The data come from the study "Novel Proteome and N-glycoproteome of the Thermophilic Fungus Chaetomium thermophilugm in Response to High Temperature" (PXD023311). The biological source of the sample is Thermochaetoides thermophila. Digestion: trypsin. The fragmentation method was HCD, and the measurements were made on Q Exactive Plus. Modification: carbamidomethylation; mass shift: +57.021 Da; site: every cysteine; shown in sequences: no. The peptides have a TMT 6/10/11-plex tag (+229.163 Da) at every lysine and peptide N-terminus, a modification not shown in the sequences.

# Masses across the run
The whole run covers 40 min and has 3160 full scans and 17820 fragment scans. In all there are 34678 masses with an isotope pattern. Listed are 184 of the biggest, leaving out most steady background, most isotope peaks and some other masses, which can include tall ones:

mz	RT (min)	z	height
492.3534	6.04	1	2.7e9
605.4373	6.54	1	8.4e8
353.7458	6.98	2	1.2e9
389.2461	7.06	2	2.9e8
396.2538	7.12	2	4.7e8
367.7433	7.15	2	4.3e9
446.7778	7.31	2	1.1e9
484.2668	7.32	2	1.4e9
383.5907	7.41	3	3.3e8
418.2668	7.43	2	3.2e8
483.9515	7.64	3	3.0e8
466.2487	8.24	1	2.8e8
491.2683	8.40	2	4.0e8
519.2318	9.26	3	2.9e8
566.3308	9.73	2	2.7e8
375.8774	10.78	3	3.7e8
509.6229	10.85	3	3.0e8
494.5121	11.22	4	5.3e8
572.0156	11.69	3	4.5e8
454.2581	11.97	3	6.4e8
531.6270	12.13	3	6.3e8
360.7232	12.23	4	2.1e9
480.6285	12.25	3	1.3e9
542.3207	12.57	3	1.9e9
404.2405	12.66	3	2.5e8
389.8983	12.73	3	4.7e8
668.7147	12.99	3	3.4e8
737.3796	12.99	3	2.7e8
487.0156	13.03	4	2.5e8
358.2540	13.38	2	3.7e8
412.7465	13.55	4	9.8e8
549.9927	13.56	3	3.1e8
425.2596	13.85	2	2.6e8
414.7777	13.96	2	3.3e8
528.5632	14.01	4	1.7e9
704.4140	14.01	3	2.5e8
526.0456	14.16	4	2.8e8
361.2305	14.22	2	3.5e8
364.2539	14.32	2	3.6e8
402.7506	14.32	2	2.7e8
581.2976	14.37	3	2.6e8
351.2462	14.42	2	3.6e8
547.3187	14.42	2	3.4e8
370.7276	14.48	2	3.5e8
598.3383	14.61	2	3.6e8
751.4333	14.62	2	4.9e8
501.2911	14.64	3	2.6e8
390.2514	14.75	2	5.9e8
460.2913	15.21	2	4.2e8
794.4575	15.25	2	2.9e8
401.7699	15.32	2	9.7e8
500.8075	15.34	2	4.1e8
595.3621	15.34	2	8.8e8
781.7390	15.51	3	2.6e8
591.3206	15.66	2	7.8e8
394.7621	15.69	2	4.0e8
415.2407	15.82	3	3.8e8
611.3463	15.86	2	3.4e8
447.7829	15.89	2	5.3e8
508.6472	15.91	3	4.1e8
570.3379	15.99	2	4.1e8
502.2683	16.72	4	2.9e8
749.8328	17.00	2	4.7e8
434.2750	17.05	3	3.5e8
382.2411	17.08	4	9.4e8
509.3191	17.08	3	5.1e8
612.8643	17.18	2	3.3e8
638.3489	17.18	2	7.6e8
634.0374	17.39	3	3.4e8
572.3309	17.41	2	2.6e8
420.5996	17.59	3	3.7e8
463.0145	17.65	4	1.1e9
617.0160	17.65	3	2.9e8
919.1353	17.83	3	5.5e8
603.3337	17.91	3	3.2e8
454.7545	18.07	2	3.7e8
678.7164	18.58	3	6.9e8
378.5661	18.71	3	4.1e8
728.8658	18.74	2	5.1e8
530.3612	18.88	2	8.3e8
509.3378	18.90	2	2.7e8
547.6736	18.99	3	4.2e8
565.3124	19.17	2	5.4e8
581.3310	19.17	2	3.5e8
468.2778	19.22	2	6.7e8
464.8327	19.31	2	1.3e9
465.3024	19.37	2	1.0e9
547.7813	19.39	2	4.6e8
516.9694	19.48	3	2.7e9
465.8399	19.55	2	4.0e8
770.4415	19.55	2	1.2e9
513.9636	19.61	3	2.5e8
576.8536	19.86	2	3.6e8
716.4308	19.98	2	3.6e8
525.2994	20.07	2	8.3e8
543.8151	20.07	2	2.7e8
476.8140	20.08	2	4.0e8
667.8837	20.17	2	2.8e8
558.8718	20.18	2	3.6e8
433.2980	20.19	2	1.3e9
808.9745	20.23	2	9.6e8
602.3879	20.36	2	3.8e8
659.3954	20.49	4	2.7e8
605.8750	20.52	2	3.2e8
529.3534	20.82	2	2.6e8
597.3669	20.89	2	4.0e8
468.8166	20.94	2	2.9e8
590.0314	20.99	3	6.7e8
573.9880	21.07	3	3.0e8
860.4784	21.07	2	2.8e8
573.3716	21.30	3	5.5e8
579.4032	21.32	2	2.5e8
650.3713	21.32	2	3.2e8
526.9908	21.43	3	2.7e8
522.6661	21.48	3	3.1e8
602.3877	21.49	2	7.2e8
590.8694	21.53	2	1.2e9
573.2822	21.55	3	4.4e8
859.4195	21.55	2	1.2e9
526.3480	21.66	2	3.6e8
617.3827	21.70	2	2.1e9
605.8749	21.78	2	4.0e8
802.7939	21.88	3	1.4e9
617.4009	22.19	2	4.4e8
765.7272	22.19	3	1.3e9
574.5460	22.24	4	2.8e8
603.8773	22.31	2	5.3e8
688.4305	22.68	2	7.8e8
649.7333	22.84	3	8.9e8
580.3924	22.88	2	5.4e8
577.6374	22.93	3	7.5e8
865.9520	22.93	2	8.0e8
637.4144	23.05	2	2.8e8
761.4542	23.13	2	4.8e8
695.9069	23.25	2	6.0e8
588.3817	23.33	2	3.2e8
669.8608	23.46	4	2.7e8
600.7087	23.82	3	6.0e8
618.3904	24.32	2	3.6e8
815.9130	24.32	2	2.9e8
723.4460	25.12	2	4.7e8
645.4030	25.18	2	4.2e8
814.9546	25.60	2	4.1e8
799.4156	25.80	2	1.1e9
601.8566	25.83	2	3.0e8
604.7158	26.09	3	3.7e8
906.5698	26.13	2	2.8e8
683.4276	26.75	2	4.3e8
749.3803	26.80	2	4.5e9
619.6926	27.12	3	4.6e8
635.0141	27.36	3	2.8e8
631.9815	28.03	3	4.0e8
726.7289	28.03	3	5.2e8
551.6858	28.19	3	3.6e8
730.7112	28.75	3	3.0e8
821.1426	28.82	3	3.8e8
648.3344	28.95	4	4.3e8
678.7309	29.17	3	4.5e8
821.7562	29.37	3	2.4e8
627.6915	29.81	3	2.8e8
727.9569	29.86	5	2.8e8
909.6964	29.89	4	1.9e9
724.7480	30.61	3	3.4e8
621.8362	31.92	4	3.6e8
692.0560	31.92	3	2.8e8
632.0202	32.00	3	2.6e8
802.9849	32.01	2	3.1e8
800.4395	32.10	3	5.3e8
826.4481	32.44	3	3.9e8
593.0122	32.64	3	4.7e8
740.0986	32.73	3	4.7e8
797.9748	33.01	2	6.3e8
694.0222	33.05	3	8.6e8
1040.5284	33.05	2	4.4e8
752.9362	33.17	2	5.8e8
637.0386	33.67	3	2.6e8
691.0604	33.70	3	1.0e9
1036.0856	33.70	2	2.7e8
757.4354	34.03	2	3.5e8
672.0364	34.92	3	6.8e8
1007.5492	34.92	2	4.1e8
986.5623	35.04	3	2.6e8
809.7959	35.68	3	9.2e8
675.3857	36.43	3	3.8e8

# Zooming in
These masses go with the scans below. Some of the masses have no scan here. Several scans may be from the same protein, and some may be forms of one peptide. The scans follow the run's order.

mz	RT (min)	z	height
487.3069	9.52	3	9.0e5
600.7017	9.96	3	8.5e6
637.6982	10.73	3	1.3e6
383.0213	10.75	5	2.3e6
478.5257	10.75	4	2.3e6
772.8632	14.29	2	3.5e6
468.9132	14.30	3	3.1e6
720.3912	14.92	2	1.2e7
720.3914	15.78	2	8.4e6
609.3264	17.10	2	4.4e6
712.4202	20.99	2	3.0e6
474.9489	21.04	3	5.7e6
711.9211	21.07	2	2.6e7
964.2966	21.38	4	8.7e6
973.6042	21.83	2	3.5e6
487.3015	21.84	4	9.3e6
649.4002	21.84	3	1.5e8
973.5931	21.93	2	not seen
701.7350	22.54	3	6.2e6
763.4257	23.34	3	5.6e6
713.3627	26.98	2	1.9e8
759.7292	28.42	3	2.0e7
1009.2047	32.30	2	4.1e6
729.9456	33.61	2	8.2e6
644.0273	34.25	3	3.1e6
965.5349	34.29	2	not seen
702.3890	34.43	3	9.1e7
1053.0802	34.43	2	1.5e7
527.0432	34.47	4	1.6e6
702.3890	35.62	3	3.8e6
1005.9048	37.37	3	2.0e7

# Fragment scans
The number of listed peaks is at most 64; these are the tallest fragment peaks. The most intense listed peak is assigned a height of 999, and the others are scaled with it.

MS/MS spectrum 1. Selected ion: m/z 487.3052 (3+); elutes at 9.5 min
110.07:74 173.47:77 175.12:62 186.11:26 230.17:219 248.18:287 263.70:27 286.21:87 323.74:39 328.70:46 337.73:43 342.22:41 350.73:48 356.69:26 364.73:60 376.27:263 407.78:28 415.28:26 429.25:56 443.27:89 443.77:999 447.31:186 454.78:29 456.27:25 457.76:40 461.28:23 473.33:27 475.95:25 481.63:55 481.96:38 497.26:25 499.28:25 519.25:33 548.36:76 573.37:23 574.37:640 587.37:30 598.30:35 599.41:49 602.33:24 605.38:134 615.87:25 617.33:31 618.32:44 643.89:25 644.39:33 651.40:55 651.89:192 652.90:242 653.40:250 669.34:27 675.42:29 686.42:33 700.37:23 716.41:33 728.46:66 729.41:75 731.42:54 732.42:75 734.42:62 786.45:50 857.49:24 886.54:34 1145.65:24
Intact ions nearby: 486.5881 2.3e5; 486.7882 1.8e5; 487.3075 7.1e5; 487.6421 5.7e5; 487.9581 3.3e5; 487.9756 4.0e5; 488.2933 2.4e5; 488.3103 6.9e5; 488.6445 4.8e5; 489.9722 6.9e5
Interpretation: no confident match

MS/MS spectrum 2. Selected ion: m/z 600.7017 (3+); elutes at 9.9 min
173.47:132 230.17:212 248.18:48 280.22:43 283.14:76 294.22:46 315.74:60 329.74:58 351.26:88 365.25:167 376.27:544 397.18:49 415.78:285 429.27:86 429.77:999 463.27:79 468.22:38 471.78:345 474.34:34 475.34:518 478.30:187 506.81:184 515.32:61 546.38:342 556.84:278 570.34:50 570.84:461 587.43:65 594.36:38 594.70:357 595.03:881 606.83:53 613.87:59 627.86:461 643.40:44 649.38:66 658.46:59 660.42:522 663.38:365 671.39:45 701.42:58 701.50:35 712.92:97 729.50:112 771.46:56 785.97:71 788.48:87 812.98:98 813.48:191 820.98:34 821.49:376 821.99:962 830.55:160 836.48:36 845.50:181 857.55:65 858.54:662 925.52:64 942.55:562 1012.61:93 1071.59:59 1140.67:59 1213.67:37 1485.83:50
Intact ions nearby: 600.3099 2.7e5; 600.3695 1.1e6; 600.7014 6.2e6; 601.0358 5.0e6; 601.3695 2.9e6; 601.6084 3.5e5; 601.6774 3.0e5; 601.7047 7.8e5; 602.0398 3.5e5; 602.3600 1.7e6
Interpretation: KAAEPGQNAVK
Reliability: 0.99
From: Ubiquitin-conjugating enzyme E2 2 (CTHT_0059150, G0SD69, Chaetomium thermophilum)
Assignments: 376.27 is y1 | 475.34 is y2 | 546.38 is y3 | 660.42 is y4 | 788.48 is y5 | 845.50 is y6 | 942.55 is y7 | 471.78 is y7++ | 1071.59 is y8 | 1213.67 is y10 | 587.43 is b1 | 294.22 is b1++ | 658.46 is b2 | 329.74 is b2++ | 729.50 is b3 | 365.25 is b3++ | 858.54 is b4 | 429.77 is b4++ | 478.30 is b5++ | 1012.61 is b6 | 506.81 is b6++ | 1140.67 is b7 | 570.84 is b7++ | 627.86 is b8++ | 663.38 is b9++ | 712.92 is b10++ | 643.40 is y4-NH3 | 771.46 is y5-NH3 | 925.52 is y7-NH3 | 463.27 is y7-NH3++ | 701.50 is a3 | 830.55 is a4 | 594.70 is parent-H2O+++ | 595.03 is parent-NH3+++ | 283.14 is internal PGQ | 397.18 is internal PGQN | 468.22 is internal PGQNA | 230.17 is intact tag

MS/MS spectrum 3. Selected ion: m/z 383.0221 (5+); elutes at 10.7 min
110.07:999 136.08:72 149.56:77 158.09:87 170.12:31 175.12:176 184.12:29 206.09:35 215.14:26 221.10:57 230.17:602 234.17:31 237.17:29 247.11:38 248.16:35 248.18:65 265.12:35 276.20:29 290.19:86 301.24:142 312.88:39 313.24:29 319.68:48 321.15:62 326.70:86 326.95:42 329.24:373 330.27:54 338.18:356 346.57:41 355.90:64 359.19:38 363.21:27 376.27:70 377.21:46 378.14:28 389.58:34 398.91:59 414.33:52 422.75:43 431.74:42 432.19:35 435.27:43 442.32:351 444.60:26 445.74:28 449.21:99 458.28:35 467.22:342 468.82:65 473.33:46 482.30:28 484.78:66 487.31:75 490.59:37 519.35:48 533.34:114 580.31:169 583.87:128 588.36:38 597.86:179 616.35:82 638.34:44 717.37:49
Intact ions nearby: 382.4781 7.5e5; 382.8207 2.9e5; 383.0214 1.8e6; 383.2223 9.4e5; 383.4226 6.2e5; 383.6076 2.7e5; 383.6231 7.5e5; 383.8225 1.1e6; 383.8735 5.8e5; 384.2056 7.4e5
Interpretation: VIHKEEHIEYR
Reliability: 0.99
From: Dolichyl-phosphate-mannose--protein mannosyltransferase (CTHT_0011540, G0S0X1, Chaetomium thermophilum)
Assignments: 175.12 is y1 | 338.18 is y2 | 467.22 is y3 | 580.31 is y4 | 717.37 is y5 | 359.19 is y5++ | 490.59 is y9+++ | 329.24 is b1 | 442.32 is b2 | 290.19 is b3++ | 468.82 is b4++ | 312.88 is b4+++ | 533.34 is b5++ | 355.90 is b5+++ | 597.86 is b6++ | 398.91 is b6+++ | 444.60 is b7+++ | 482.30 is b8+++ | 158.09 is y1-NH3 | 321.15 is y2-NH3 | 449.21 is y3-H2O | 301.24 is a1 | 414.33 is a2 | 487.31 is internal KE | 616.35 is internal KEE | 110.07 is H immonium | 136.08 is Y immonium | 230.17 is intact tag

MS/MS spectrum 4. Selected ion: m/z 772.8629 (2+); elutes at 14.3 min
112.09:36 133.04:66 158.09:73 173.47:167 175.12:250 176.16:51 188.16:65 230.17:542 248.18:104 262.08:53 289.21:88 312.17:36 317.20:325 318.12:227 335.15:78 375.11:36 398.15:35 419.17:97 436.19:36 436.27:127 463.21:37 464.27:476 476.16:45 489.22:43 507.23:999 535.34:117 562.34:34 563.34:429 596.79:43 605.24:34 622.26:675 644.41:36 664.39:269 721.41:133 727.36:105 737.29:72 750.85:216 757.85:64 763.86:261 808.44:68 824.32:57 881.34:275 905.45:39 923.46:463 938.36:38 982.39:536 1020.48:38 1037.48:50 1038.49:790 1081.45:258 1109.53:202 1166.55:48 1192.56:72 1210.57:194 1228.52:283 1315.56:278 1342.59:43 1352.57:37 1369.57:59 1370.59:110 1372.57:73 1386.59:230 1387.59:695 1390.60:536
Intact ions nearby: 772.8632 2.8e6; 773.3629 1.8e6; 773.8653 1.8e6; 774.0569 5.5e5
Interpretation: SFVTGSDDATCR
Reliability: 0.99
From: G protein beta subunit-like protein (CTHT_0026600, G0S6L1, Chaetomium thermophilum)
Assignments: 175.12 is y1 | 335.15 is y2 | 436.19 is y3 | 507.23 is y4 | 622.26 is y5 | 737.29 is y6 | 824.32 is y7 | 881.34 is y8 | 982.39 is y9 | 1081.45 is y10 | 1228.52 is y11 | 317.20 is b1 | 464.27 is b2 | 563.34 is b3 | 664.39 is b4 | 721.41 is b5 | 808.44 is b6 | 923.46 is b7 | 1038.49 is b8 | 1109.53 is b9 | 1210.57 is b10 | 158.09 is y1-NH3 | 318.12 is y2-NH3 | 419.17 is y3-NH3 | 489.22 is y4-H2O | 605.24 is y5-NH3 | 905.45 is b7-H2O | 1020.48 is b8-H2O | 1192.56 is b10-H2O | 289.21 is a1 | 436.27 is a2 | 535.34 is a3 | 763.86 is parent-H2O++ | 262.08 is internal TC | 375.11 is internal GSDD | 112.09 is R-NH3 immonium | 133.04 is C(cam) immonium | 230.17 is intact tag

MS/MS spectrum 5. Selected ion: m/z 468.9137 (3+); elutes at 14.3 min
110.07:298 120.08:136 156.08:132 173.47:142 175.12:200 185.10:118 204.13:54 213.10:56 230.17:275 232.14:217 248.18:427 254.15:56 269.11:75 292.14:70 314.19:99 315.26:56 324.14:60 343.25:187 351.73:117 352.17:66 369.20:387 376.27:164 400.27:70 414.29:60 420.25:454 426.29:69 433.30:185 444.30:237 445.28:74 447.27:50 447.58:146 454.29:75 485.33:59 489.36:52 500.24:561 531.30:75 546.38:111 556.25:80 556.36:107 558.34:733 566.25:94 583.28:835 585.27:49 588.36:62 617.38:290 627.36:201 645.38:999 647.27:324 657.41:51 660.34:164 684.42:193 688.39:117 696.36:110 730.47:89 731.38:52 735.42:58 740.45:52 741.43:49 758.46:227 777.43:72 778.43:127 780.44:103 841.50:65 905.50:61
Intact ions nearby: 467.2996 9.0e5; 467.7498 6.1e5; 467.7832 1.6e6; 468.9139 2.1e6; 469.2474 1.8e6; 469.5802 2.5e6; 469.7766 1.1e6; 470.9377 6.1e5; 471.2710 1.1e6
Interpretation: LTNSLM(+15.99)MHGR
Reliability: 0.98
From: 40S ribosomal protein s5-like protein (CTHT_0015350, G0S1Z0, Chaetomium thermophilum)
Assignments: 175.12 is y1 | 232.14 is y2 | 369.20 is y3 | 185.10 is y3++ | 500.24 is y4 | 647.27 is y5 | 324.14 is y5++ | 343.25 is b1 | 444.30 is b2 | 558.34 is b3 | 645.38 is b4 | 758.46 is b5 | 905.50 is b6 | 352.17 is y3-NH3 | 583.28 is y5-CH4SO | 292.14 is y5-CH4SO++ | 696.36 is y6-CH4SO | 426.29 is b2-H2O | 740.45 is b5-H2O | 741.43 is b5-NH3 | 841.50 is b6-CH4SO | 315.26 is a1 | 617.38 is a4 | 730.47 is a5 | 447.58 is parent-CH4SO+++ | 269.11 is internal MH | 110.07 is H immonium | 230.17 is intact tag

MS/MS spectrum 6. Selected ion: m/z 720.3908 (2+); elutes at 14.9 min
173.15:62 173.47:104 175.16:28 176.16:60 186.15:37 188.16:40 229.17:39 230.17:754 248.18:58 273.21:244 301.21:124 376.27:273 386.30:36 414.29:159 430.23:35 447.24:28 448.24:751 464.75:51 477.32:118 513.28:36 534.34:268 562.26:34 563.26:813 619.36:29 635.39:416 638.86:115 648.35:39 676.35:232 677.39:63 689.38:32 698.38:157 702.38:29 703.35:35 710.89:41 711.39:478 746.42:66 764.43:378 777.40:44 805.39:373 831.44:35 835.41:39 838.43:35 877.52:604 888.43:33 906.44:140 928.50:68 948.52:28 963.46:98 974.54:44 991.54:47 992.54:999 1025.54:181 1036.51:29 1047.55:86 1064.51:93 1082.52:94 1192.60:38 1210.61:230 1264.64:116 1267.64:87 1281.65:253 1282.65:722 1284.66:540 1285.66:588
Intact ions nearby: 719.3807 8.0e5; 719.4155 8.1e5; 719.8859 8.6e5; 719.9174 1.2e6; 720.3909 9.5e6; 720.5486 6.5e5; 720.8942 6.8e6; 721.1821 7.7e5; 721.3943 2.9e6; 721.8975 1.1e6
Interpretation: W(+31.99)DIETGTK
Reliability: 0.90
From: G protein beta subunit-like protein (CTHT_0026600, G0S6L1, Chaetomium thermophilum)
Assignments: 376.27 is y1 | 477.32 is y2 | 534.34 is y3 | 635.39 is y4 | 764.43 is y5 | 877.52 is y6 | 992.54 is y7 | 448.24 is b1 | 563.26 is b2 | 676.35 is b3 | 805.39 is b4 | 906.44 is b5 | 963.46 is b6 | 1064.51 is b7 | 746.42 is y5-H2O | 974.54 is y7-H2O | 888.43 is b5-H2O | 648.35 is a3 | 777.40 is a4 | 1036.51 is a7 | 711.39 is parent-H2O++ | 230.17 is intact tag

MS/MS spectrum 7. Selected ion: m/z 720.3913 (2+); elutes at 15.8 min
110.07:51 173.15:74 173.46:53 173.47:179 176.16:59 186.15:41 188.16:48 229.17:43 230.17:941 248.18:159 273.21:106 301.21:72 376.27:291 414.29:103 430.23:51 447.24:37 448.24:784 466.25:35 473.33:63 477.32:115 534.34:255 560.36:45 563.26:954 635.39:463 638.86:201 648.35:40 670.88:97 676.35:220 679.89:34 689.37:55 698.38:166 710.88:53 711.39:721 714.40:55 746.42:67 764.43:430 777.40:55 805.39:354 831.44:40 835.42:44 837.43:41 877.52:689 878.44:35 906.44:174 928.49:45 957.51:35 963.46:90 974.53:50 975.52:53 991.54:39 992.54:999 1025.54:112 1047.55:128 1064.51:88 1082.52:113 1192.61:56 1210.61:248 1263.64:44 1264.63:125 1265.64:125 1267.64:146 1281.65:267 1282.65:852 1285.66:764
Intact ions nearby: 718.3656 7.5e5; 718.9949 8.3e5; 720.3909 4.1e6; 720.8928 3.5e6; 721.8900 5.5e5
Same precursor as scan 6. The peaks in common include scan 6's b7, y1, y2, y3, y4, y5, y6 and y7.
Interpretation: W(+31.99)DIETGTK
Reliability: 0.90
From: G protein beta subunit-like protein (CTHT_0026600, G0S6L1, Chaetomium thermophilum)
Assignments: 376.27 is y1 | 477.32 is y2 | 534.34 is y3 | 635.39 is y4 | 764.43 is y5 | 877.52 is y6 | 992.54 is y7 | 448.24 is b1 | 563.26 is b2 | 676.35 is b3 | 805.39 is b4 | 906.44 is b5 | 963.46 is b6 | 1064.51 is b7 | 746.42 is y5-H2O | 974.53 is y7-H2O | 975.52 is y7-NH3 | 648.35 is a3 | 777.40 is a4 | 878.44 is a5 | 711.39 is parent-H2O++ | 230.17 is intact tag

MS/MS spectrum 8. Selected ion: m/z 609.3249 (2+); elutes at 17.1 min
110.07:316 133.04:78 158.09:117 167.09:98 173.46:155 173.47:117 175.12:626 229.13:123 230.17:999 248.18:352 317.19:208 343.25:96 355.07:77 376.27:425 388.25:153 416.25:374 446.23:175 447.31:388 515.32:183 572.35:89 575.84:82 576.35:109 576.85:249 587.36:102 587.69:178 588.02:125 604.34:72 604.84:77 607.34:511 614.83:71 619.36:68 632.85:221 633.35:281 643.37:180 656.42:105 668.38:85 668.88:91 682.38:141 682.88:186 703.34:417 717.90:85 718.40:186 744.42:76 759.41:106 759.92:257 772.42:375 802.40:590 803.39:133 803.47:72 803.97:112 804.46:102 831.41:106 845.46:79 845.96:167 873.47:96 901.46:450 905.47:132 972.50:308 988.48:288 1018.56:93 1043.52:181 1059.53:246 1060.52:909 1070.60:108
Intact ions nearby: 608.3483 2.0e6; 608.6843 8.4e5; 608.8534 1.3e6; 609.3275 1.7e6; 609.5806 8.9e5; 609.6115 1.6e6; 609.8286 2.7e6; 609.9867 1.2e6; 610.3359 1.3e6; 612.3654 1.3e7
Interpretation: WVGAEEAAR
Reliability: 0.99
From: L-2-hydroxyglutarate dehydrogenase, mitochondrial (CTHT_0033760, G0S5V5, Chaetomium thermophilum)
Assignments: 175.12 is y1 | 317.19 is y3 | 446.23 is y4 | 703.34 is y7 | 802.40 is y8 | 416.25 is b1 | 515.32 is b2 | 643.37 is b4 | 772.42 is b5 | 901.46 is b6 | 972.50 is b7 | 158.09 is y1-NH3 | 229.13 is y2-NH3 | 388.25 is a1 | 744.42 is a5 | 873.47 is a6 | 230.17 is intact tag

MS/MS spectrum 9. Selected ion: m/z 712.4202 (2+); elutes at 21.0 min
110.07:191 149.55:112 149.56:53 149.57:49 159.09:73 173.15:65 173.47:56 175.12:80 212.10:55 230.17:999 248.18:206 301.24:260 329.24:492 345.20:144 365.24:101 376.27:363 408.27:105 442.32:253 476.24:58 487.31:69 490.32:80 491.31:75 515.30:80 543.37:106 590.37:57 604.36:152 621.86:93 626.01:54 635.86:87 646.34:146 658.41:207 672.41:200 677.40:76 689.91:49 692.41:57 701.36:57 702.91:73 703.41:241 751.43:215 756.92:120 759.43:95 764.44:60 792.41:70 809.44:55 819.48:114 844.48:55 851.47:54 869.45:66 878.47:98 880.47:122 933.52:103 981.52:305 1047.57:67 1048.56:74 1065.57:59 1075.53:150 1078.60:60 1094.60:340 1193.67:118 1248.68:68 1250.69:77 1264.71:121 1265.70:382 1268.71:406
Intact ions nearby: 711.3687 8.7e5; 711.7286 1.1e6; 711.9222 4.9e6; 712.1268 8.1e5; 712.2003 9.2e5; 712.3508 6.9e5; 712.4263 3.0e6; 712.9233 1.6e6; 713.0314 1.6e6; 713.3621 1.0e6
Interpretation: VITEFNNK via the M+1 peak
Reliability: 0.99
From: Nucleoporin NUP57 (NUP57, G0S0R2, Chaetomium thermophilum)
Assignments: 376.27 is y1 | 490.32 is y2 | 604.36 is y3 | 751.43 is y4 | 880.47 is y5 | 981.52 is y6 | 1094.60 is y7 | 329.24 is b1 | 442.32 is b2 | 543.37 is b3 | 672.41 is b4 | 819.48 is b5 | 933.52 is b6 | 1047.57 is b7 | 301.24 is a1 | 702.91 is parent-H2O++ | 703.41 is parent-NH3++ | 230.17 is intact tag

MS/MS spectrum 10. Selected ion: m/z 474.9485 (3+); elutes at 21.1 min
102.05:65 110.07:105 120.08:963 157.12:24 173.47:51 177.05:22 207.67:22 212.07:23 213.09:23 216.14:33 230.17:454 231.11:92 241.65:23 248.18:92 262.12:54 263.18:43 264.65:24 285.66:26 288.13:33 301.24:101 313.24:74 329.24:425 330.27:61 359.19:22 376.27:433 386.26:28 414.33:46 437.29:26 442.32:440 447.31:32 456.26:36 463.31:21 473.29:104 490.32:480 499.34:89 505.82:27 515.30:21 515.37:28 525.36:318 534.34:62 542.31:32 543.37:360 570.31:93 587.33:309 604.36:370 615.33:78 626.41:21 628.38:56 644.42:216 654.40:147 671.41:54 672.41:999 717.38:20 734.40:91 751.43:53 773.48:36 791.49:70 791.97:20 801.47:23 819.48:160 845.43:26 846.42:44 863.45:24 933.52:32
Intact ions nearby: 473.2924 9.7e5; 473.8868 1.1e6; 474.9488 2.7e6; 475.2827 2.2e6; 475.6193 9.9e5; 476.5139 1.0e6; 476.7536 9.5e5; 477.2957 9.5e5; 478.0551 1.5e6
Interpretation: VITEFNNK
Reliability: 0.99
From: Nucleoporin NUP57 (NUP57, G0S0R2, Chaetomium thermophilum)
Assignments: 376.27 is y1 | 490.32 is y2 | 604.36 is y3 | 751.43 is y4 | 329.24 is b1 | 442.32 is b2 | 543.37 is b3 | 672.41 is b4 | 819.48 is b5 | 933.52 is b6 | 473.29 is y2-NH3 | 587.33 is y3-NH3 | 734.40 is y4-NH3 | 863.45 is y5-NH3 | 525.36 is b3-H2O | 654.40 is b4-H2O | 801.47 is b5-H2O | 301.24 is a1 | 414.33 is a2 | 515.37 is a3 | 644.42 is a4 | 791.49 is a5 | 262.12 is internal FN | 102.05 is E immonium | 120.08 is F immonium | 230.17 is intact tag

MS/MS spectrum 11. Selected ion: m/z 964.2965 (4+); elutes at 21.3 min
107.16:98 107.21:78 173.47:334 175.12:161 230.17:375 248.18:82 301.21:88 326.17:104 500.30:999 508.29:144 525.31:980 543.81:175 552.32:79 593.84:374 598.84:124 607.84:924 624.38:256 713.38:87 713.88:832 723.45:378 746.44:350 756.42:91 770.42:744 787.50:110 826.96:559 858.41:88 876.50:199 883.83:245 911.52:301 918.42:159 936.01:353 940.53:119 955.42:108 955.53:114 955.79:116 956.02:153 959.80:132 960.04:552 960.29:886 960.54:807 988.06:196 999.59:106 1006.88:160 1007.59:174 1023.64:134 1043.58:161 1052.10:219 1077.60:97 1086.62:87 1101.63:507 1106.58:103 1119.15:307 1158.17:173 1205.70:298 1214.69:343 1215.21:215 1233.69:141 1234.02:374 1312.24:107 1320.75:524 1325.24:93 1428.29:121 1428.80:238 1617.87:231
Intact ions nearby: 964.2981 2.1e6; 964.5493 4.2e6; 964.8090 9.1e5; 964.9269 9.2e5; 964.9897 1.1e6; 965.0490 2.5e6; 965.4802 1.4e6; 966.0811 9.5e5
Interpretation: EKAPDSQPDLIVQKPSNNPTGNIVVPPGVR
Reliability: 0.98
From: Uncharacterized protein (CTHT_0050330, G0SD06, Chaetomium thermophilum)
Assignments: 175.12 is y1 | 525.31 is y5 | 624.38 is y6 | 723.45 is y7 | 1007.59 is y10 | 1205.70 is y12 | 1617.87 is y16 | 988.06 is y17++ | 1052.10 is y18++ | 1101.63 is y19++ | 1158.17 is y20++ | 1320.75 is y23++ | 1428.29 is y25++ | 787.50 is b3 | 999.59 is b5 | 500.30 is b5++ | 1086.62 is b6 | 543.81 is b6++ | 607.84 is b7++ | 713.88 is b9++ | 770.42 is b10++ | 826.96 is b11++ | 876.50 is b12++ | 940.53 is b13++ | 1119.15 is b14++ | 746.44 is b14+++ | 1325.24 is b18++ | 883.83 is b18+++ | 1006.88 is b22+++ | 1077.60 is b24+++ | 508.29 is y5-NH3 | 1043.58 is y18-NH3++ | 1312.24 is y23-NH3++ | 598.84 is b7-H2O++ | 959.80 is parent-H2O++++ | 960.04 is parent-NH3++++ | 326.17 is internal PDL | 230.17 is intact tag | 960.29 is parent-NH3++++ isotope | 960.54 is parent-NH3++++ 2nd isotope | 1428.80 is y25++ isotope

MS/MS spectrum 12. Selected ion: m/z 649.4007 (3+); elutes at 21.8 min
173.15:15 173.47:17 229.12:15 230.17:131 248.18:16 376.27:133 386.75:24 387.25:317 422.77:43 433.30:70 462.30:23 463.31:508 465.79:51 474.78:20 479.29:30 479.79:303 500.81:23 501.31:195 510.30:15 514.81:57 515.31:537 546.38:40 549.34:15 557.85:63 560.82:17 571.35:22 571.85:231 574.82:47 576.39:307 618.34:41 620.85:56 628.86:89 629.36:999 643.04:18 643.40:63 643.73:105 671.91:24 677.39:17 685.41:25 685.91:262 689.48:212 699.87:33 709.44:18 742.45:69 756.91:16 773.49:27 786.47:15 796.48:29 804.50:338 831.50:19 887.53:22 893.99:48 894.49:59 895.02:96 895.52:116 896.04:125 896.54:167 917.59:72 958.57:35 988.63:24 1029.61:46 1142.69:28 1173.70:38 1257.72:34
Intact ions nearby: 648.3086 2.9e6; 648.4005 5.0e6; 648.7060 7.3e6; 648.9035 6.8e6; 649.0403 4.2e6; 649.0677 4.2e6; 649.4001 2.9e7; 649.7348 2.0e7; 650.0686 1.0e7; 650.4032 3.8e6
Interpretation: KADANAIDLISK
Reliability: 0.99
From: Glycogen synthase kinase 3-like protein (CTHT_0061960, G0SE04, Chaetomium thermophilum)
Assignments: 376.27 is y1 | 463.31 is y2 | 576.39 is y3 | 689.48 is y4 | 804.50 is y5 | 917.59 is y6 | 988.63 is y7 | 1173.70 is y9 | 773.49 is b3 | 387.25 is b3++ | 422.77 is b4++ | 958.57 is b5 | 479.79 is b5++ | 1029.61 is b6 | 515.31 is b6++ | 1142.69 is b7 | 571.85 is b7++ | 1257.72 is b8 | 629.36 is b8++ | 685.91 is b9++ | 742.45 is b10++ | 620.85 is b8-NH3++ | 677.39 is b9-NH3++ | 643.40 is parent-H2O+++ | 643.73 is parent-NH3+++ | 229.12 is internal ID | 230.17 is intact tag

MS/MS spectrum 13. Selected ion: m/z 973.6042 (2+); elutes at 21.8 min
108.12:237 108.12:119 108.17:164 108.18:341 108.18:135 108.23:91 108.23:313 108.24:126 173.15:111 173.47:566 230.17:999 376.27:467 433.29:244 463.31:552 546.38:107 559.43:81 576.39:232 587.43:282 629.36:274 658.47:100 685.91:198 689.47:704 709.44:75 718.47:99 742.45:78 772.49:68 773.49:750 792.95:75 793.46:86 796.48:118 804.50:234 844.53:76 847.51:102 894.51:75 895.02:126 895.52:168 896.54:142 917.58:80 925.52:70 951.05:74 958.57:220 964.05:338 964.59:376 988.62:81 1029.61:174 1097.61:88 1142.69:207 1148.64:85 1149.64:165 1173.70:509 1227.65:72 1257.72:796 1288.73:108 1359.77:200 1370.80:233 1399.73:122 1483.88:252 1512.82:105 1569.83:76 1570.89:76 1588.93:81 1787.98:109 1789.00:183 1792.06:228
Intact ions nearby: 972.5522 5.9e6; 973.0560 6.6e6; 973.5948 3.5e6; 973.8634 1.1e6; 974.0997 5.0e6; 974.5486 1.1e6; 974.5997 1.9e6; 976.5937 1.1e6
The same neutral mass as scan 12, in a different charge state and at about the same time. Shared peaks include that scan's y1, y2, y3, y4, y5, y6, y7 and y9.
Interpretation: KADANAIDLISK
Reliability: 0.90
From: Glycogen synthase kinase 3-like protein (CTHT_0061960, G0SE04, Chaetomium thermophilum)
Assignments: 376.27 is y1 | 463.31 is y2 | 576.39 is y3 | 689.47 is y4 | 804.50 is y5 | 917.58 is y6 | 988.62 is y7 | 1173.70 is y9 | 1288.73 is y10 | 1359.77 is y11 | 587.43 is b1 | 658.47 is b2 | 773.49 is b3 | 844.53 is b4 | 958.57 is b5 | 1029.61 is b6 | 1142.69 is b7 | 1257.72 is b8 | 629.36 is b8++ | 1370.80 is b9 | 685.91 is b9++ | 1483.88 is b10 | 742.45 is b10++ | 559.43 is a1 | 964.59 is parent-H2O++ | 230.17 is intact tag
Probable co-eluting peptide: MKETAESYLGK, charge 2, m/z 972.56; its peaks: 433.29 is y2 | 546.38 is y3 | 709.44 is y4 | 718.47 is b2 | 796.48 is y5 | 847.51 is b3 | 925.52 is y6 | 1097.61 is y8 | 1148.64 is b6

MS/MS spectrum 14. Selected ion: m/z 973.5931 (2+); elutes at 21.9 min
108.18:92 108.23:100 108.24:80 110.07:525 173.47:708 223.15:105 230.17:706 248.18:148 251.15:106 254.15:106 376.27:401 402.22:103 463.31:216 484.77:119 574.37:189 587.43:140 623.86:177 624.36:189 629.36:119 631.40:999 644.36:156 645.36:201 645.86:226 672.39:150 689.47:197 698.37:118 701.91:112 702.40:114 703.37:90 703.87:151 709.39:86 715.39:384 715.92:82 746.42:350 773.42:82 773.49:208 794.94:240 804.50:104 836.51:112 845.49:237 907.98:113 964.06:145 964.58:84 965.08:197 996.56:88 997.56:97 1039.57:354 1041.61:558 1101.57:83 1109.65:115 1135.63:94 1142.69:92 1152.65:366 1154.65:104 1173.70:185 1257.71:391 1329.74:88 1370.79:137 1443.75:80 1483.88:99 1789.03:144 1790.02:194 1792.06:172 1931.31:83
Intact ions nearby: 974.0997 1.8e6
The same neutral mass as scan 12, at another charge and at about the same time. Recurring here: scan 12's b7, b8, b8++, y1, y2, y4, y5 and y9.
Interpretation: KADANAIDLISK
Reliability: 0.99
From: Glycogen synthase kinase 3-like protein (CTHT_0061960, G0SE04, Chaetomium thermophilum)
Assignments: 376.27 is y1 | 463.31 is y2 | 689.47 is y4 | 804.50 is y5 | 1173.70 is y9 | 587.43 is b1 | 773.49 is b3 | 1142.69 is b7 | 1257.71 is b8 | 629.36 is b8++ | 1370.79 is b9 | 1483.88 is b10 | 964.58 is parent-H2O++ | 965.08 is parent-NH3++ | 230.17 is intact tag

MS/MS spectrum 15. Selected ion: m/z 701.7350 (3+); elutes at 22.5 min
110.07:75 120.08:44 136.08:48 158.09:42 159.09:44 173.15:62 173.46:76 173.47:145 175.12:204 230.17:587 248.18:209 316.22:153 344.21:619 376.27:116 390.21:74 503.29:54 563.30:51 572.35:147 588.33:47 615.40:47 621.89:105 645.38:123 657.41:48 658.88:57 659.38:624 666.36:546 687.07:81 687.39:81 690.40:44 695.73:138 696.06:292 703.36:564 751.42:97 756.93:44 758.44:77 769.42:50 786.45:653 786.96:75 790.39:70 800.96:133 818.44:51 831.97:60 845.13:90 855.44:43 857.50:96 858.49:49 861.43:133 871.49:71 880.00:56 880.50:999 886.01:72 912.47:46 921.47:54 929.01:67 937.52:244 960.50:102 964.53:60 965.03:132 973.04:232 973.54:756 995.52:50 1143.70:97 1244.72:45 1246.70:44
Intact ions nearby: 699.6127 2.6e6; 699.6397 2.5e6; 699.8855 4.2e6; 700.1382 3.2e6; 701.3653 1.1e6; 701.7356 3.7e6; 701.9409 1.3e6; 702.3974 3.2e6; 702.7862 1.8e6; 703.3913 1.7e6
Interpretation: NPFDSAVKPSVLGTGR
Reliability: 0.99
From: Putative RNA binding protein (CTHT_0067200, G0SGQ6, Chaetomium thermophilum)
Assignments: 175.12 is y1 | 390.21 is y4 | 503.29 is y5 | 786.45 is y8 | 1143.70 is y9 | 572.35 is y9++ | 621.89 is y10++ | 657.41 is y11++ | 758.44 is y13++ | 831.97 is y14++ | 880.50 is y15++ | 344.21 is b1 | 588.33 is b3 | 703.36 is b4 | 790.39 is b5 | 861.43 is b6 | 960.50 is b7 | 659.38 is b8++ | 751.42 is b10++ | 800.96 is b11++ | 857.50 is b12++ | 886.01 is b13++ | 158.09 is y1-NH3 | 769.42 is y8-NH3 | 871.49 is y15-H2O++ | 316.22 is a1 | 695.73 is parent-H2O+++ | 696.06 is parent-NH3+++ | 615.40 is internal SAVK | 120.08 is F immonium | 230.17 is intact tag

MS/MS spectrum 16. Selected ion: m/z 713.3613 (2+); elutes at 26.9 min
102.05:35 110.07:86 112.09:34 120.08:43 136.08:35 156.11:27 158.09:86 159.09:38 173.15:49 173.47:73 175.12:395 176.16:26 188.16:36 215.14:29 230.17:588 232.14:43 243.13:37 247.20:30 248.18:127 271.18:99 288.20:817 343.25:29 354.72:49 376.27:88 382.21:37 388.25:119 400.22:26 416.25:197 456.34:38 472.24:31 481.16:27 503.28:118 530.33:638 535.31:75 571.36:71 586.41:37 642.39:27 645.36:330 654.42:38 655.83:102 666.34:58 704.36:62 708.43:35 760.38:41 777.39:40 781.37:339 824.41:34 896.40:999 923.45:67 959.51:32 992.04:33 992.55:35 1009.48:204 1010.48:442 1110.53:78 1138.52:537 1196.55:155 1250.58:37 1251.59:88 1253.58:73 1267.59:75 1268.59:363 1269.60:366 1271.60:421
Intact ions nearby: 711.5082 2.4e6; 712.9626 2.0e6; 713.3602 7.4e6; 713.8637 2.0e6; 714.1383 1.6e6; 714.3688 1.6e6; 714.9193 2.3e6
Interpretation: WSYDDIEIR
Reliability: 0.99
From: 40S ribosomal protein s5-like protein (CTHT_0015350, G0S1Z0, Chaetomium thermophilum)
Assignments: 175.12 is y1 | 288.20 is y2 | 530.33 is y4 | 645.36 is y5 | 760.38 is y6 | 923.45 is y7 | 1010.48 is y8 | 416.25 is b1 | 503.28 is b2 | 666.34 is b3 | 781.37 is b4 | 896.40 is b5 | 1009.48 is b6 | 1138.52 is b7 | 158.09 is y1-NH3 | 271.18 is y2-NH3 | 400.22 is y3-NH3 | 388.25 is a1 | 1110.53 is a7 | 704.36 is parent-H2O++ | 215.14 is internal IE-CO | 243.13 is internal IE | 481.16 is internal SYDD | 102.05 is E immonium | 112.09 is R-NH3 immonium | 136.08 is Y immonium | 159.09 is W immonium | 230.17 is intact tag

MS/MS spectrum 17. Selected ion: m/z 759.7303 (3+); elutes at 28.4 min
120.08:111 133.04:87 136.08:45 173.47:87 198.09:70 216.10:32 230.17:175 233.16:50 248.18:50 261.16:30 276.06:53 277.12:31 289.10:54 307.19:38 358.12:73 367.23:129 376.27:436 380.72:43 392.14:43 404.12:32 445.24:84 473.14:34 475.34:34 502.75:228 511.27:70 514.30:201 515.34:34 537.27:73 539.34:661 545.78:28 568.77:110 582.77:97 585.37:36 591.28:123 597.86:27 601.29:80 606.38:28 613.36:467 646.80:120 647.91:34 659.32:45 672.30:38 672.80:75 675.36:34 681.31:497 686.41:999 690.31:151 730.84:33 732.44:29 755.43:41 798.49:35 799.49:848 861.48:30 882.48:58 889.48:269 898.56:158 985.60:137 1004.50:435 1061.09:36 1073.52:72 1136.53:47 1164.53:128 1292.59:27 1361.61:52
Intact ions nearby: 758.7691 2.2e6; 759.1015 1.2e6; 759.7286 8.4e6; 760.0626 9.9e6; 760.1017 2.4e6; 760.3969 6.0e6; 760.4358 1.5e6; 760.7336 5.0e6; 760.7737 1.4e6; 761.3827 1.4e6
Interpretation: HFVFEDCQSVIFYK
Reliability: 0.99
From: Uncharacterized protein (CTHT_0050330, G0SD06, Chaetomium thermophilum)
Assignments: 376.27 is y1 | 539.34 is y2 | 686.41 is y3 | 799.49 is y4 | 898.56 is y5 | 985.60 is y6 | 367.23 is b1 | 514.30 is b2 | 613.36 is b3 | 307.19 is b3++ | 380.72 is b4++ | 889.48 is b5 | 445.24 is b5++ | 1004.50 is b6 | 502.75 is b6++ | 1164.53 is b7 | 582.77 is b7++ | 1292.59 is b8 | 646.80 is b8++ | 690.31 is b9++ | 1361.61 is b9-H2O | 681.31 is b9-H2O++ | 730.84 is b10-H2O++ | 585.37 is a3 | 861.48 is a5 | 1136.53 is a7 | 198.09 is internal QS-H2O | 216.10 is internal QS | 233.16 is internal IF-CO | 261.16 is internal IF | 276.06 is internal DC | 277.12 is internal FE | 289.10 is internal CQ | 392.14 is internal FED | 404.12 is internal DCQ | 120.08 is F immonium | 133.04 is C(cam) immonium | 136.08 is Y immonium | 230.17 is intact tag

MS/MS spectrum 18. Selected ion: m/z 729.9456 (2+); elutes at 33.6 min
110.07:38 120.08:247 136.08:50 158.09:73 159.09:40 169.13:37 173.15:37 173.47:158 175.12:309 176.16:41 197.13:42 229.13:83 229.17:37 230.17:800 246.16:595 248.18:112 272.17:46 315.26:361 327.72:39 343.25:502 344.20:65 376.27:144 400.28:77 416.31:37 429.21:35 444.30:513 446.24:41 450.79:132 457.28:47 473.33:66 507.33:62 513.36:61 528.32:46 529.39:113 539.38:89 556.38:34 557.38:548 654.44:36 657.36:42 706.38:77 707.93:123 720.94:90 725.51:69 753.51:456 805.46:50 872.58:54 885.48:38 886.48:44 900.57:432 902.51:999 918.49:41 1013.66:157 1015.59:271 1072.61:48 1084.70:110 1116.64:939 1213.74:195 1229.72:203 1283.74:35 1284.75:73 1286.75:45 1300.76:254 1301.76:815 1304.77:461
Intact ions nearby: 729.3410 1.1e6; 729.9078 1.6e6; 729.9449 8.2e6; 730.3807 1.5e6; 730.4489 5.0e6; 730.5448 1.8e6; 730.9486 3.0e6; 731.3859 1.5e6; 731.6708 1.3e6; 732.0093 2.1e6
Interpretation: ITLPVFLAEAR
Reliability: 0.99
From: Ubiquitin carboxyl-terminal hydrolase 19 (CTHT_0024060, G0S547, Chaetomium thermophilum)
Assignments: 175.12 is y1 | 246.16 is y2 | 446.24 is y4 | 706.38 is y6 | 805.46 is y7 | 902.51 is y8 | 1015.59 is y9 | 1116.64 is y10 | 343.25 is b1 | 444.30 is b2 | 557.38 is b3 | 654.44 is b4 | 753.51 is b5 | 900.57 is b6 | 1013.66 is b7 | 1084.70 is b8 | 1213.74 is b9 | 158.09 is y1-NH3 | 229.13 is y2-NH3 | 429.21 is y4-NH3 | 885.48 is y8-NH3 | 539.38 is b3-H2O | 315.26 is a1 | 416.31 is a2 | 529.39 is a3 | 725.51 is a5 | 872.58 is a6 | 720.94 is parent-H2O++ | 169.13 is internal PV-CO | 197.13 is internal PV | 344.20 is internal PVF | 457.28 is internal LPVF | 528.32 is internal PVFLA | 657.36 is internal PVFLAE | 120.08 is F immonium | 230.17 is intact tag

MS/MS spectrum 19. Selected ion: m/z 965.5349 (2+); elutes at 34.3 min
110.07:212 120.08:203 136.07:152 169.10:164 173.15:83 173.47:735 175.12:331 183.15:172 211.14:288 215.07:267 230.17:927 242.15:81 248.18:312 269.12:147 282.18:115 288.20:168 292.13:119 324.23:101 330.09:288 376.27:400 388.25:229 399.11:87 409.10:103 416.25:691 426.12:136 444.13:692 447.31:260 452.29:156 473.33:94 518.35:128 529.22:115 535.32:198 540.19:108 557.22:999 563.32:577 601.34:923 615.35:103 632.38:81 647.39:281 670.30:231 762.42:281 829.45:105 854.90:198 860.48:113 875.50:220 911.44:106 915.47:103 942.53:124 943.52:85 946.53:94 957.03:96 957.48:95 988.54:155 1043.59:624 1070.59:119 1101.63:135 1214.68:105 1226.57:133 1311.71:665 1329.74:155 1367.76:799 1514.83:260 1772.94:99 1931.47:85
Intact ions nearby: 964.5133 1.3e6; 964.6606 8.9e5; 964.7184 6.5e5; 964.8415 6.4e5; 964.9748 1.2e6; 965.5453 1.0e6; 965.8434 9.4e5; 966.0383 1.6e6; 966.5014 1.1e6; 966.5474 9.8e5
Interpretation: WFPSLQILDGQQIR
Reliability: 0.99
From: mRNA export factor MEX67 (CTHT_0059630, G0SET4, Chaetomium thermophilum)
Assignments: 175.12 is y1 | 288.20 is y2 | 601.34 is y5 | 829.45 is y7 | 942.53 is y8 | 1070.59 is y9 | 1367.76 is y12 | 416.25 is b1 | 563.32 is b2 | 860.48 is b5 | 988.54 is b6 | 1101.63 is b7 | 1329.74 is b9 | 1514.83 is b11 | 388.25 is a1 | 535.32 is a2 | 632.38 is a3 | 957.03 is parent-NH3++ | 120.08 is F immonium | 230.17 is intact tag

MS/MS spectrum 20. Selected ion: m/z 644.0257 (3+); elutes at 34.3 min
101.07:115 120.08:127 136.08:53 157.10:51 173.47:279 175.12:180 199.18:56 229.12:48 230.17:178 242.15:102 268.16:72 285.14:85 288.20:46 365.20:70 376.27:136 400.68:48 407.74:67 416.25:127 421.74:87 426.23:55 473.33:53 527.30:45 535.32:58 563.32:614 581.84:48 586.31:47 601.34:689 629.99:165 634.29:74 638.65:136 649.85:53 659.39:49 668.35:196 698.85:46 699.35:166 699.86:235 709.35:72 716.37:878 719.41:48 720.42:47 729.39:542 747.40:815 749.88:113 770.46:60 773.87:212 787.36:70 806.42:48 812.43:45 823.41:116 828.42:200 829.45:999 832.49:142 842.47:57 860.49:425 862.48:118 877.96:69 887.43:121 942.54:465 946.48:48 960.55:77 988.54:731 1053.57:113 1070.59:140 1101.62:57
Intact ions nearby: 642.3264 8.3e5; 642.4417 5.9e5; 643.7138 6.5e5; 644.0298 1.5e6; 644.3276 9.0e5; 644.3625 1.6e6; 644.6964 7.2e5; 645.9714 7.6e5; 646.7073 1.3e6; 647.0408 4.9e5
The same neutral mass as scan 19, at another charge and at about the same time. The peaks in common include that scan's b6, b7, y1, y2, y5, y7, y8 and y9.
Interpretation: WFPSLQILDGQQIR
Reliability: 0.99
From: mRNA export factor MEX67 (CTHT_0059630, G0SET4, Chaetomium thermophilum)
Assignments: 175.12 is y1 | 288.20 is y2 | 601.34 is y5 | 716.37 is y6 | 829.45 is y7 | 942.54 is y8 | 1070.59 is y9 | 416.25 is b1 | 563.32 is b2 | 747.40 is b4 | 860.49 is b5 | 988.54 is b6 | 1101.62 is b7 | 527.30 is y4-NH3 | 812.43 is y7-NH3 | 1053.57 is y9-NH3 | 729.39 is b4-H2O | 842.47 is b5-H2O | 535.32 is a2 | 719.41 is a4 | 832.49 is a5 | 960.55 is a6 | 229.12 is internal LD | 242.15 is internal LQ | 426.23 is internal PSLQ | 101.07 is Q immonium | 120.08 is F immonium | 230.17 is intact tag

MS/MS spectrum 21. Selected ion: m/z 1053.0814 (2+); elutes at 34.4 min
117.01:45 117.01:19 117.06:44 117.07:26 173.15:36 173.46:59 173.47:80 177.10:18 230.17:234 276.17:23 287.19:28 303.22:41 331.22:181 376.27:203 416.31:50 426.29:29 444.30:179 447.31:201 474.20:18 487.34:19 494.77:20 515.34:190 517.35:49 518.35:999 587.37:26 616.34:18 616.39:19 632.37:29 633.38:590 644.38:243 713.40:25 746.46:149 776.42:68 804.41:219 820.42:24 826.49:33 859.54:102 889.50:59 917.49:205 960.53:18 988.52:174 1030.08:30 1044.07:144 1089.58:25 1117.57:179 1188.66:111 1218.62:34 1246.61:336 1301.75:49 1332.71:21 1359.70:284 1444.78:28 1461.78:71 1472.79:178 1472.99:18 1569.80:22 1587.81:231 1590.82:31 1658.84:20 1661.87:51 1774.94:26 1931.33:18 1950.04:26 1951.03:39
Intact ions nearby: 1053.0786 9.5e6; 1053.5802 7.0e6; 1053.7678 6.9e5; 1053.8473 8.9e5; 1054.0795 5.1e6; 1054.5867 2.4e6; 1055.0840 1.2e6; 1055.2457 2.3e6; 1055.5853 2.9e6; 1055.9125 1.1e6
Interpretation: TIAECLAEELIN(+0.98)AAK
Reliability: 0.99
From: 40S ribosomal protein s5-like protein (CTHT_0015350, G0S1Z0, Chaetomium thermophilum)
Assignments: 376.27 is y1 | 447.31 is y2 | 518.35 is y3 | 633.38 is y4 | 746.46 is y5 | 859.54 is y6 | 1188.66 is y9 | 1301.75 is y10 | 1461.78 is y11 | 1590.82 is y12 | 1661.87 is y13 | 1774.94 is y14 | 331.22 is b1 | 444.30 is b2 | 515.34 is b3 | 644.38 is b4 | 804.41 is b5 | 917.49 is b6 | 1117.57 is b8 | 1246.61 is b9 | 1359.70 is b10 | 1472.79 is b11 | 1587.81 is b12 | 1658.84 is b13 | 616.34 is y4-NH3 | 426.29 is b2-H2O | 1569.80 is b12-H2O | 303.22 is a1 | 416.31 is a2 | 487.34 is a3 | 616.39 is a4 | 776.42 is a5 | 889.50 is a6 | 1089.58 is a8 | 1218.62 is a9 | 1044.07 is parent-H2O++ | 474.20 is internal IAEC | 230.17 is intact tag

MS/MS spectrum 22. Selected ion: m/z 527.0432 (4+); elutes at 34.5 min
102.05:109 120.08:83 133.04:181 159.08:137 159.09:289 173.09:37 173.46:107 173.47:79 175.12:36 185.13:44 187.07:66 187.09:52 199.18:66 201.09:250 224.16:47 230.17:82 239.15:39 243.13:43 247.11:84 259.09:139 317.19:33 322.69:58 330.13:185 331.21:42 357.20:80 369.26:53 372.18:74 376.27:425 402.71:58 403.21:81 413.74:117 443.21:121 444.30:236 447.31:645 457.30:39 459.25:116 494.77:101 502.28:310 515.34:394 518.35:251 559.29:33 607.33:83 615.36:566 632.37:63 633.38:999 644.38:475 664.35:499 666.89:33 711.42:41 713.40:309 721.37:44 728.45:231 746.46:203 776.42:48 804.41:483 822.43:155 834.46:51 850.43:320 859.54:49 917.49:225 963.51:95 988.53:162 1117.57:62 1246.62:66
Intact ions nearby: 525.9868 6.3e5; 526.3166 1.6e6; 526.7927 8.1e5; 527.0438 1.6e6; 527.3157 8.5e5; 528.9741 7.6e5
The same neutral mass as scan 21, at another charge and at about the same time. Shared peaks include scan 21's b8, b9, y1, y2, y3, y4, y5 and y6.
Interpretation: TIAECLAEELIN(+0.98)AAK
Reliability: 0.99
From: 40S ribosomal protein s5-like protein (CTHT_0015350, G0S1Z0, Chaetomium thermophilum)
Assignments: 376.27 is y1 | 447.31 is y2 | 224.16 is y2++ | 518.35 is y3 | 633.38 is y4 | 317.19 is y4++ | 746.46 is y5 | 859.54 is y6 | 331.21 is b1 | 444.30 is b2 | 515.34 is b3 | 644.38 is b4 | 804.41 is b5 | 917.49 is b6 | 988.53 is b7 | 1117.57 is b8 | 1246.62 is b9 | 615.36 is y4-H2O | 822.43 is y13-H2O++ | 776.42 is a5 | 159.08 is internal N(+0.98)A-CO | 173.09 is internal AE-CO | 185.13 is internal IA | 187.07 is internal N(+0.98)A | 201.09 is internal AE | 243.13 is internal EL | 259.09 is internal EE | 330.13 is internal AEE | 372.18 is internal EEL | 443.21 is internal LAEE | 102.05 is E immonium | 133.04 is C(cam) immonium | 230.17 is intact tag

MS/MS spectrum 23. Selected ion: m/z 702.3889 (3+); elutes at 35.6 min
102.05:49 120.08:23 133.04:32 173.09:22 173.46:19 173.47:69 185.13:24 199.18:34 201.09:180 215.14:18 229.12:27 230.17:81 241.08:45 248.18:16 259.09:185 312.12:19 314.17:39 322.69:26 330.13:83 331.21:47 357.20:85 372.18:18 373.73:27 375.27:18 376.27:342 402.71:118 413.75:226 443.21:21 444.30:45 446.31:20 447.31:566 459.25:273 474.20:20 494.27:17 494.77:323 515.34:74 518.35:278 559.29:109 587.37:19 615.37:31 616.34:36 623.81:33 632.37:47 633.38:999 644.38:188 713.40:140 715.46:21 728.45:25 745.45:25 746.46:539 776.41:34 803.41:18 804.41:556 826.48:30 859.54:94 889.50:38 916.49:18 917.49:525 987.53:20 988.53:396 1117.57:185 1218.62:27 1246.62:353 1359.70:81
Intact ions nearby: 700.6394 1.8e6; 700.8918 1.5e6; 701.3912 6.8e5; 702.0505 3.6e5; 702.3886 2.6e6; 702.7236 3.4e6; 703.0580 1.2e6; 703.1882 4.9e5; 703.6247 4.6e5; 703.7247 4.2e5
Same neutral mass as scan 22, at another charge. Recurring here: scan 22's b8, b9, y1, y2, y3, y4, y5 and y6.
Interpretation: TIAECLAEELIN(+0.98)AAK
Reliability: 0.99
From: 40S ribosomal protein s5-like protein (CTHT_0015350, G0S1Z0, Chaetomium thermophilum)
Assignments: 376.27 is y1 | 447.31 is y2 | 518.35 is y3 | 633.38 is y4 | 746.46 is y5 | 373.73 is y5++ | 859.54 is y6 | 444.30 is b2 | 515.34 is b3 | 644.38 is b4 | 804.41 is b5 | 917.49 is b6 | 988.53 is b7 | 1117.57 is b8 | 1246.62 is b9 | 1359.70 is b10 | 615.37 is y4-H2O | 616.34 is y4-NH3 | 776.41 is a5 | 889.50 is a6 | 1218.62 is a9 | 173.09 is internal AE-CO | 185.13 is internal IA | 201.09 is internal AE | 229.12 is internal IN(+0.98) | 241.08 is internal EE-H2O | 259.09 is internal EE | 312.12 is internal AEE-H2O | 314.17 is internal IAE | 330.13 is internal AEE | 372.18 is internal EEL | 443.21 is internal LAEE | 474.20 is internal IAEC | 102.05 is E immonium | 133.04 is C(cam) immonium | 230.17 is intact tag

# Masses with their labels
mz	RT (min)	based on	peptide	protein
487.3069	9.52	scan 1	no label	-
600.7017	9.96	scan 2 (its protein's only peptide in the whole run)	KAAEPGQNAVK	Ubiquitin-conjugating enzyme E2 2 (G0SD69) (rests on one peptide)
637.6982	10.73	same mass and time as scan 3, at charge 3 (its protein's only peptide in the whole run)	VIHKEEHIEYR	Dolichyl-phosphate-mannose--protein mannosyltransferase (G0S0X1) (rests on one peptide)
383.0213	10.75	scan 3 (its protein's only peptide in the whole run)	VIHKEEHIEYR	Dolichyl-phosphate-mannose--protein mannosyltransferase (G0S0X1) (rests on one peptide)
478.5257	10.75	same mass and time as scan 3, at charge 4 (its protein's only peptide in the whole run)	VIHKEEHIEYR	Dolichyl-phosphate-mannose--protein mannosyltransferase (G0S0X1) (rests on one peptide)
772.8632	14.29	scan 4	SFVTGSDDATCR	G protein beta subunit-like protein (G0S6L1)
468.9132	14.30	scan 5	LTNSLM(+15.99)MHGR	40S ribosomal protein s5-like protein (G0S1Z0)
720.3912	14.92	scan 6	W(+31.99)DIETGTK	G protein beta subunit-like protein (G0S6L1)
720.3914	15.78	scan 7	W(+31.99)DIETGTK	G protein beta subunit-like protein (G0S6L1)
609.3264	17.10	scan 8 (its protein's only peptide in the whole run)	WVGAEEAAR	L-2-hydroxyglutarate dehydrogenase, mitochondrial (G0S5V5) (rests on one peptide)
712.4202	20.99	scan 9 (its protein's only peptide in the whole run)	VITEFNNK via the M+1 peak	NUP57 (rests on one peptide)
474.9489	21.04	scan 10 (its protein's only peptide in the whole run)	VITEFNNK	NUP57 (rests on one peptide)
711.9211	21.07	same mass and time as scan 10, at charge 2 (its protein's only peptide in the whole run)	VITEFNNK	NUP57 (rests on one peptide)
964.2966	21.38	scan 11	EKAPDSQPDLIVQKPSNNPTGNIVVPPGVR	Uncharacterized protein (G0SD06)
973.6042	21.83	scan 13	KADANAIDLISK	Glycogen synthase kinase 3-like protein (G0SE04)
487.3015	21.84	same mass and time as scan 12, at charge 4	KADANAIDLISK	Glycogen synthase kinase 3-like protein (G0SE04)
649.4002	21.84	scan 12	KADANAIDLISK	Glycogen synthase kinase 3-like protein (G0SE04)
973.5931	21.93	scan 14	KADANAIDLISK	Glycogen synthase kinase 3-like protein (G0SE04)
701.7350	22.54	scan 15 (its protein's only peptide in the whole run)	NPFDSAVKPSVLGTGR	Putative RNA binding protein (G0SGQ6) (rests on one peptide)
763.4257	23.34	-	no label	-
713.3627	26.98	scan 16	WSYDDIEIR	40S ribosomal protein s5-like protein (G0S1Z0)
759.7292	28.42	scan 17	HFVFEDCQSVIFYK	Uncharacterized protein (G0SD06)
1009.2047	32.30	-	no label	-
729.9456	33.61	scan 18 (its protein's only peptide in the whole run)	ITLPVFLAEAR	Ubiquitin carboxyl-terminal hydrolase 19 (G0S547) (rests on one peptide)
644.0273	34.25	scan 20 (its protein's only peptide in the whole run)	WFPSLQILDGQQIR	mRNA export factor MEX67 (G0SET4) (rests on one peptide)
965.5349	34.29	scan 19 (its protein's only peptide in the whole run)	WFPSLQILDGQQIR	mRNA export factor MEX67 (G0SET4) (rests on one peptide)
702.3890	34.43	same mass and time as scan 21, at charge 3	TIAECLAEELIN(+0.98)AAK	40S ribosomal protein s5-like protein (G0S1Z0)
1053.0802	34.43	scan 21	TIAECLAEELIN(+0.98)AAK	40S ribosomal protein s5-like protein (G0S1Z0)
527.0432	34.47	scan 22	TIAECLAEELIN(+0.98)AAK	40S ribosomal protein s5-like protein (G0S1Z0)
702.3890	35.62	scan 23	TIAECLAEELIN(+0.98)AAK	40S ribosomal protein s5-like protein (G0S1Z0)
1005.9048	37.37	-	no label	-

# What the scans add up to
- Scans 4, 6 and 7: 2 peptides of G protein beta subunit-like protein (CTHT_0026600, G0S6L1, Chaetomium thermophilum). These scans cover residues 186-193 and 258-269 of its 359 residues.
- Scans 5, 16, 21, 22 and 23: 3 peptides of 40S ribosomal protein s5-like protein (CTHT_0015350, G0S1Z0, Chaetomium thermophilum). These scans cover residues 33-41, 80-89 and 176-190 of its 212 residues.
- Scans 11 and 17: 2 peptides of Uncharacterized protein (CTHT_0050330, G0SD06, Chaetomium thermophilum). These scans cover residues 39-82 of its 156 residues.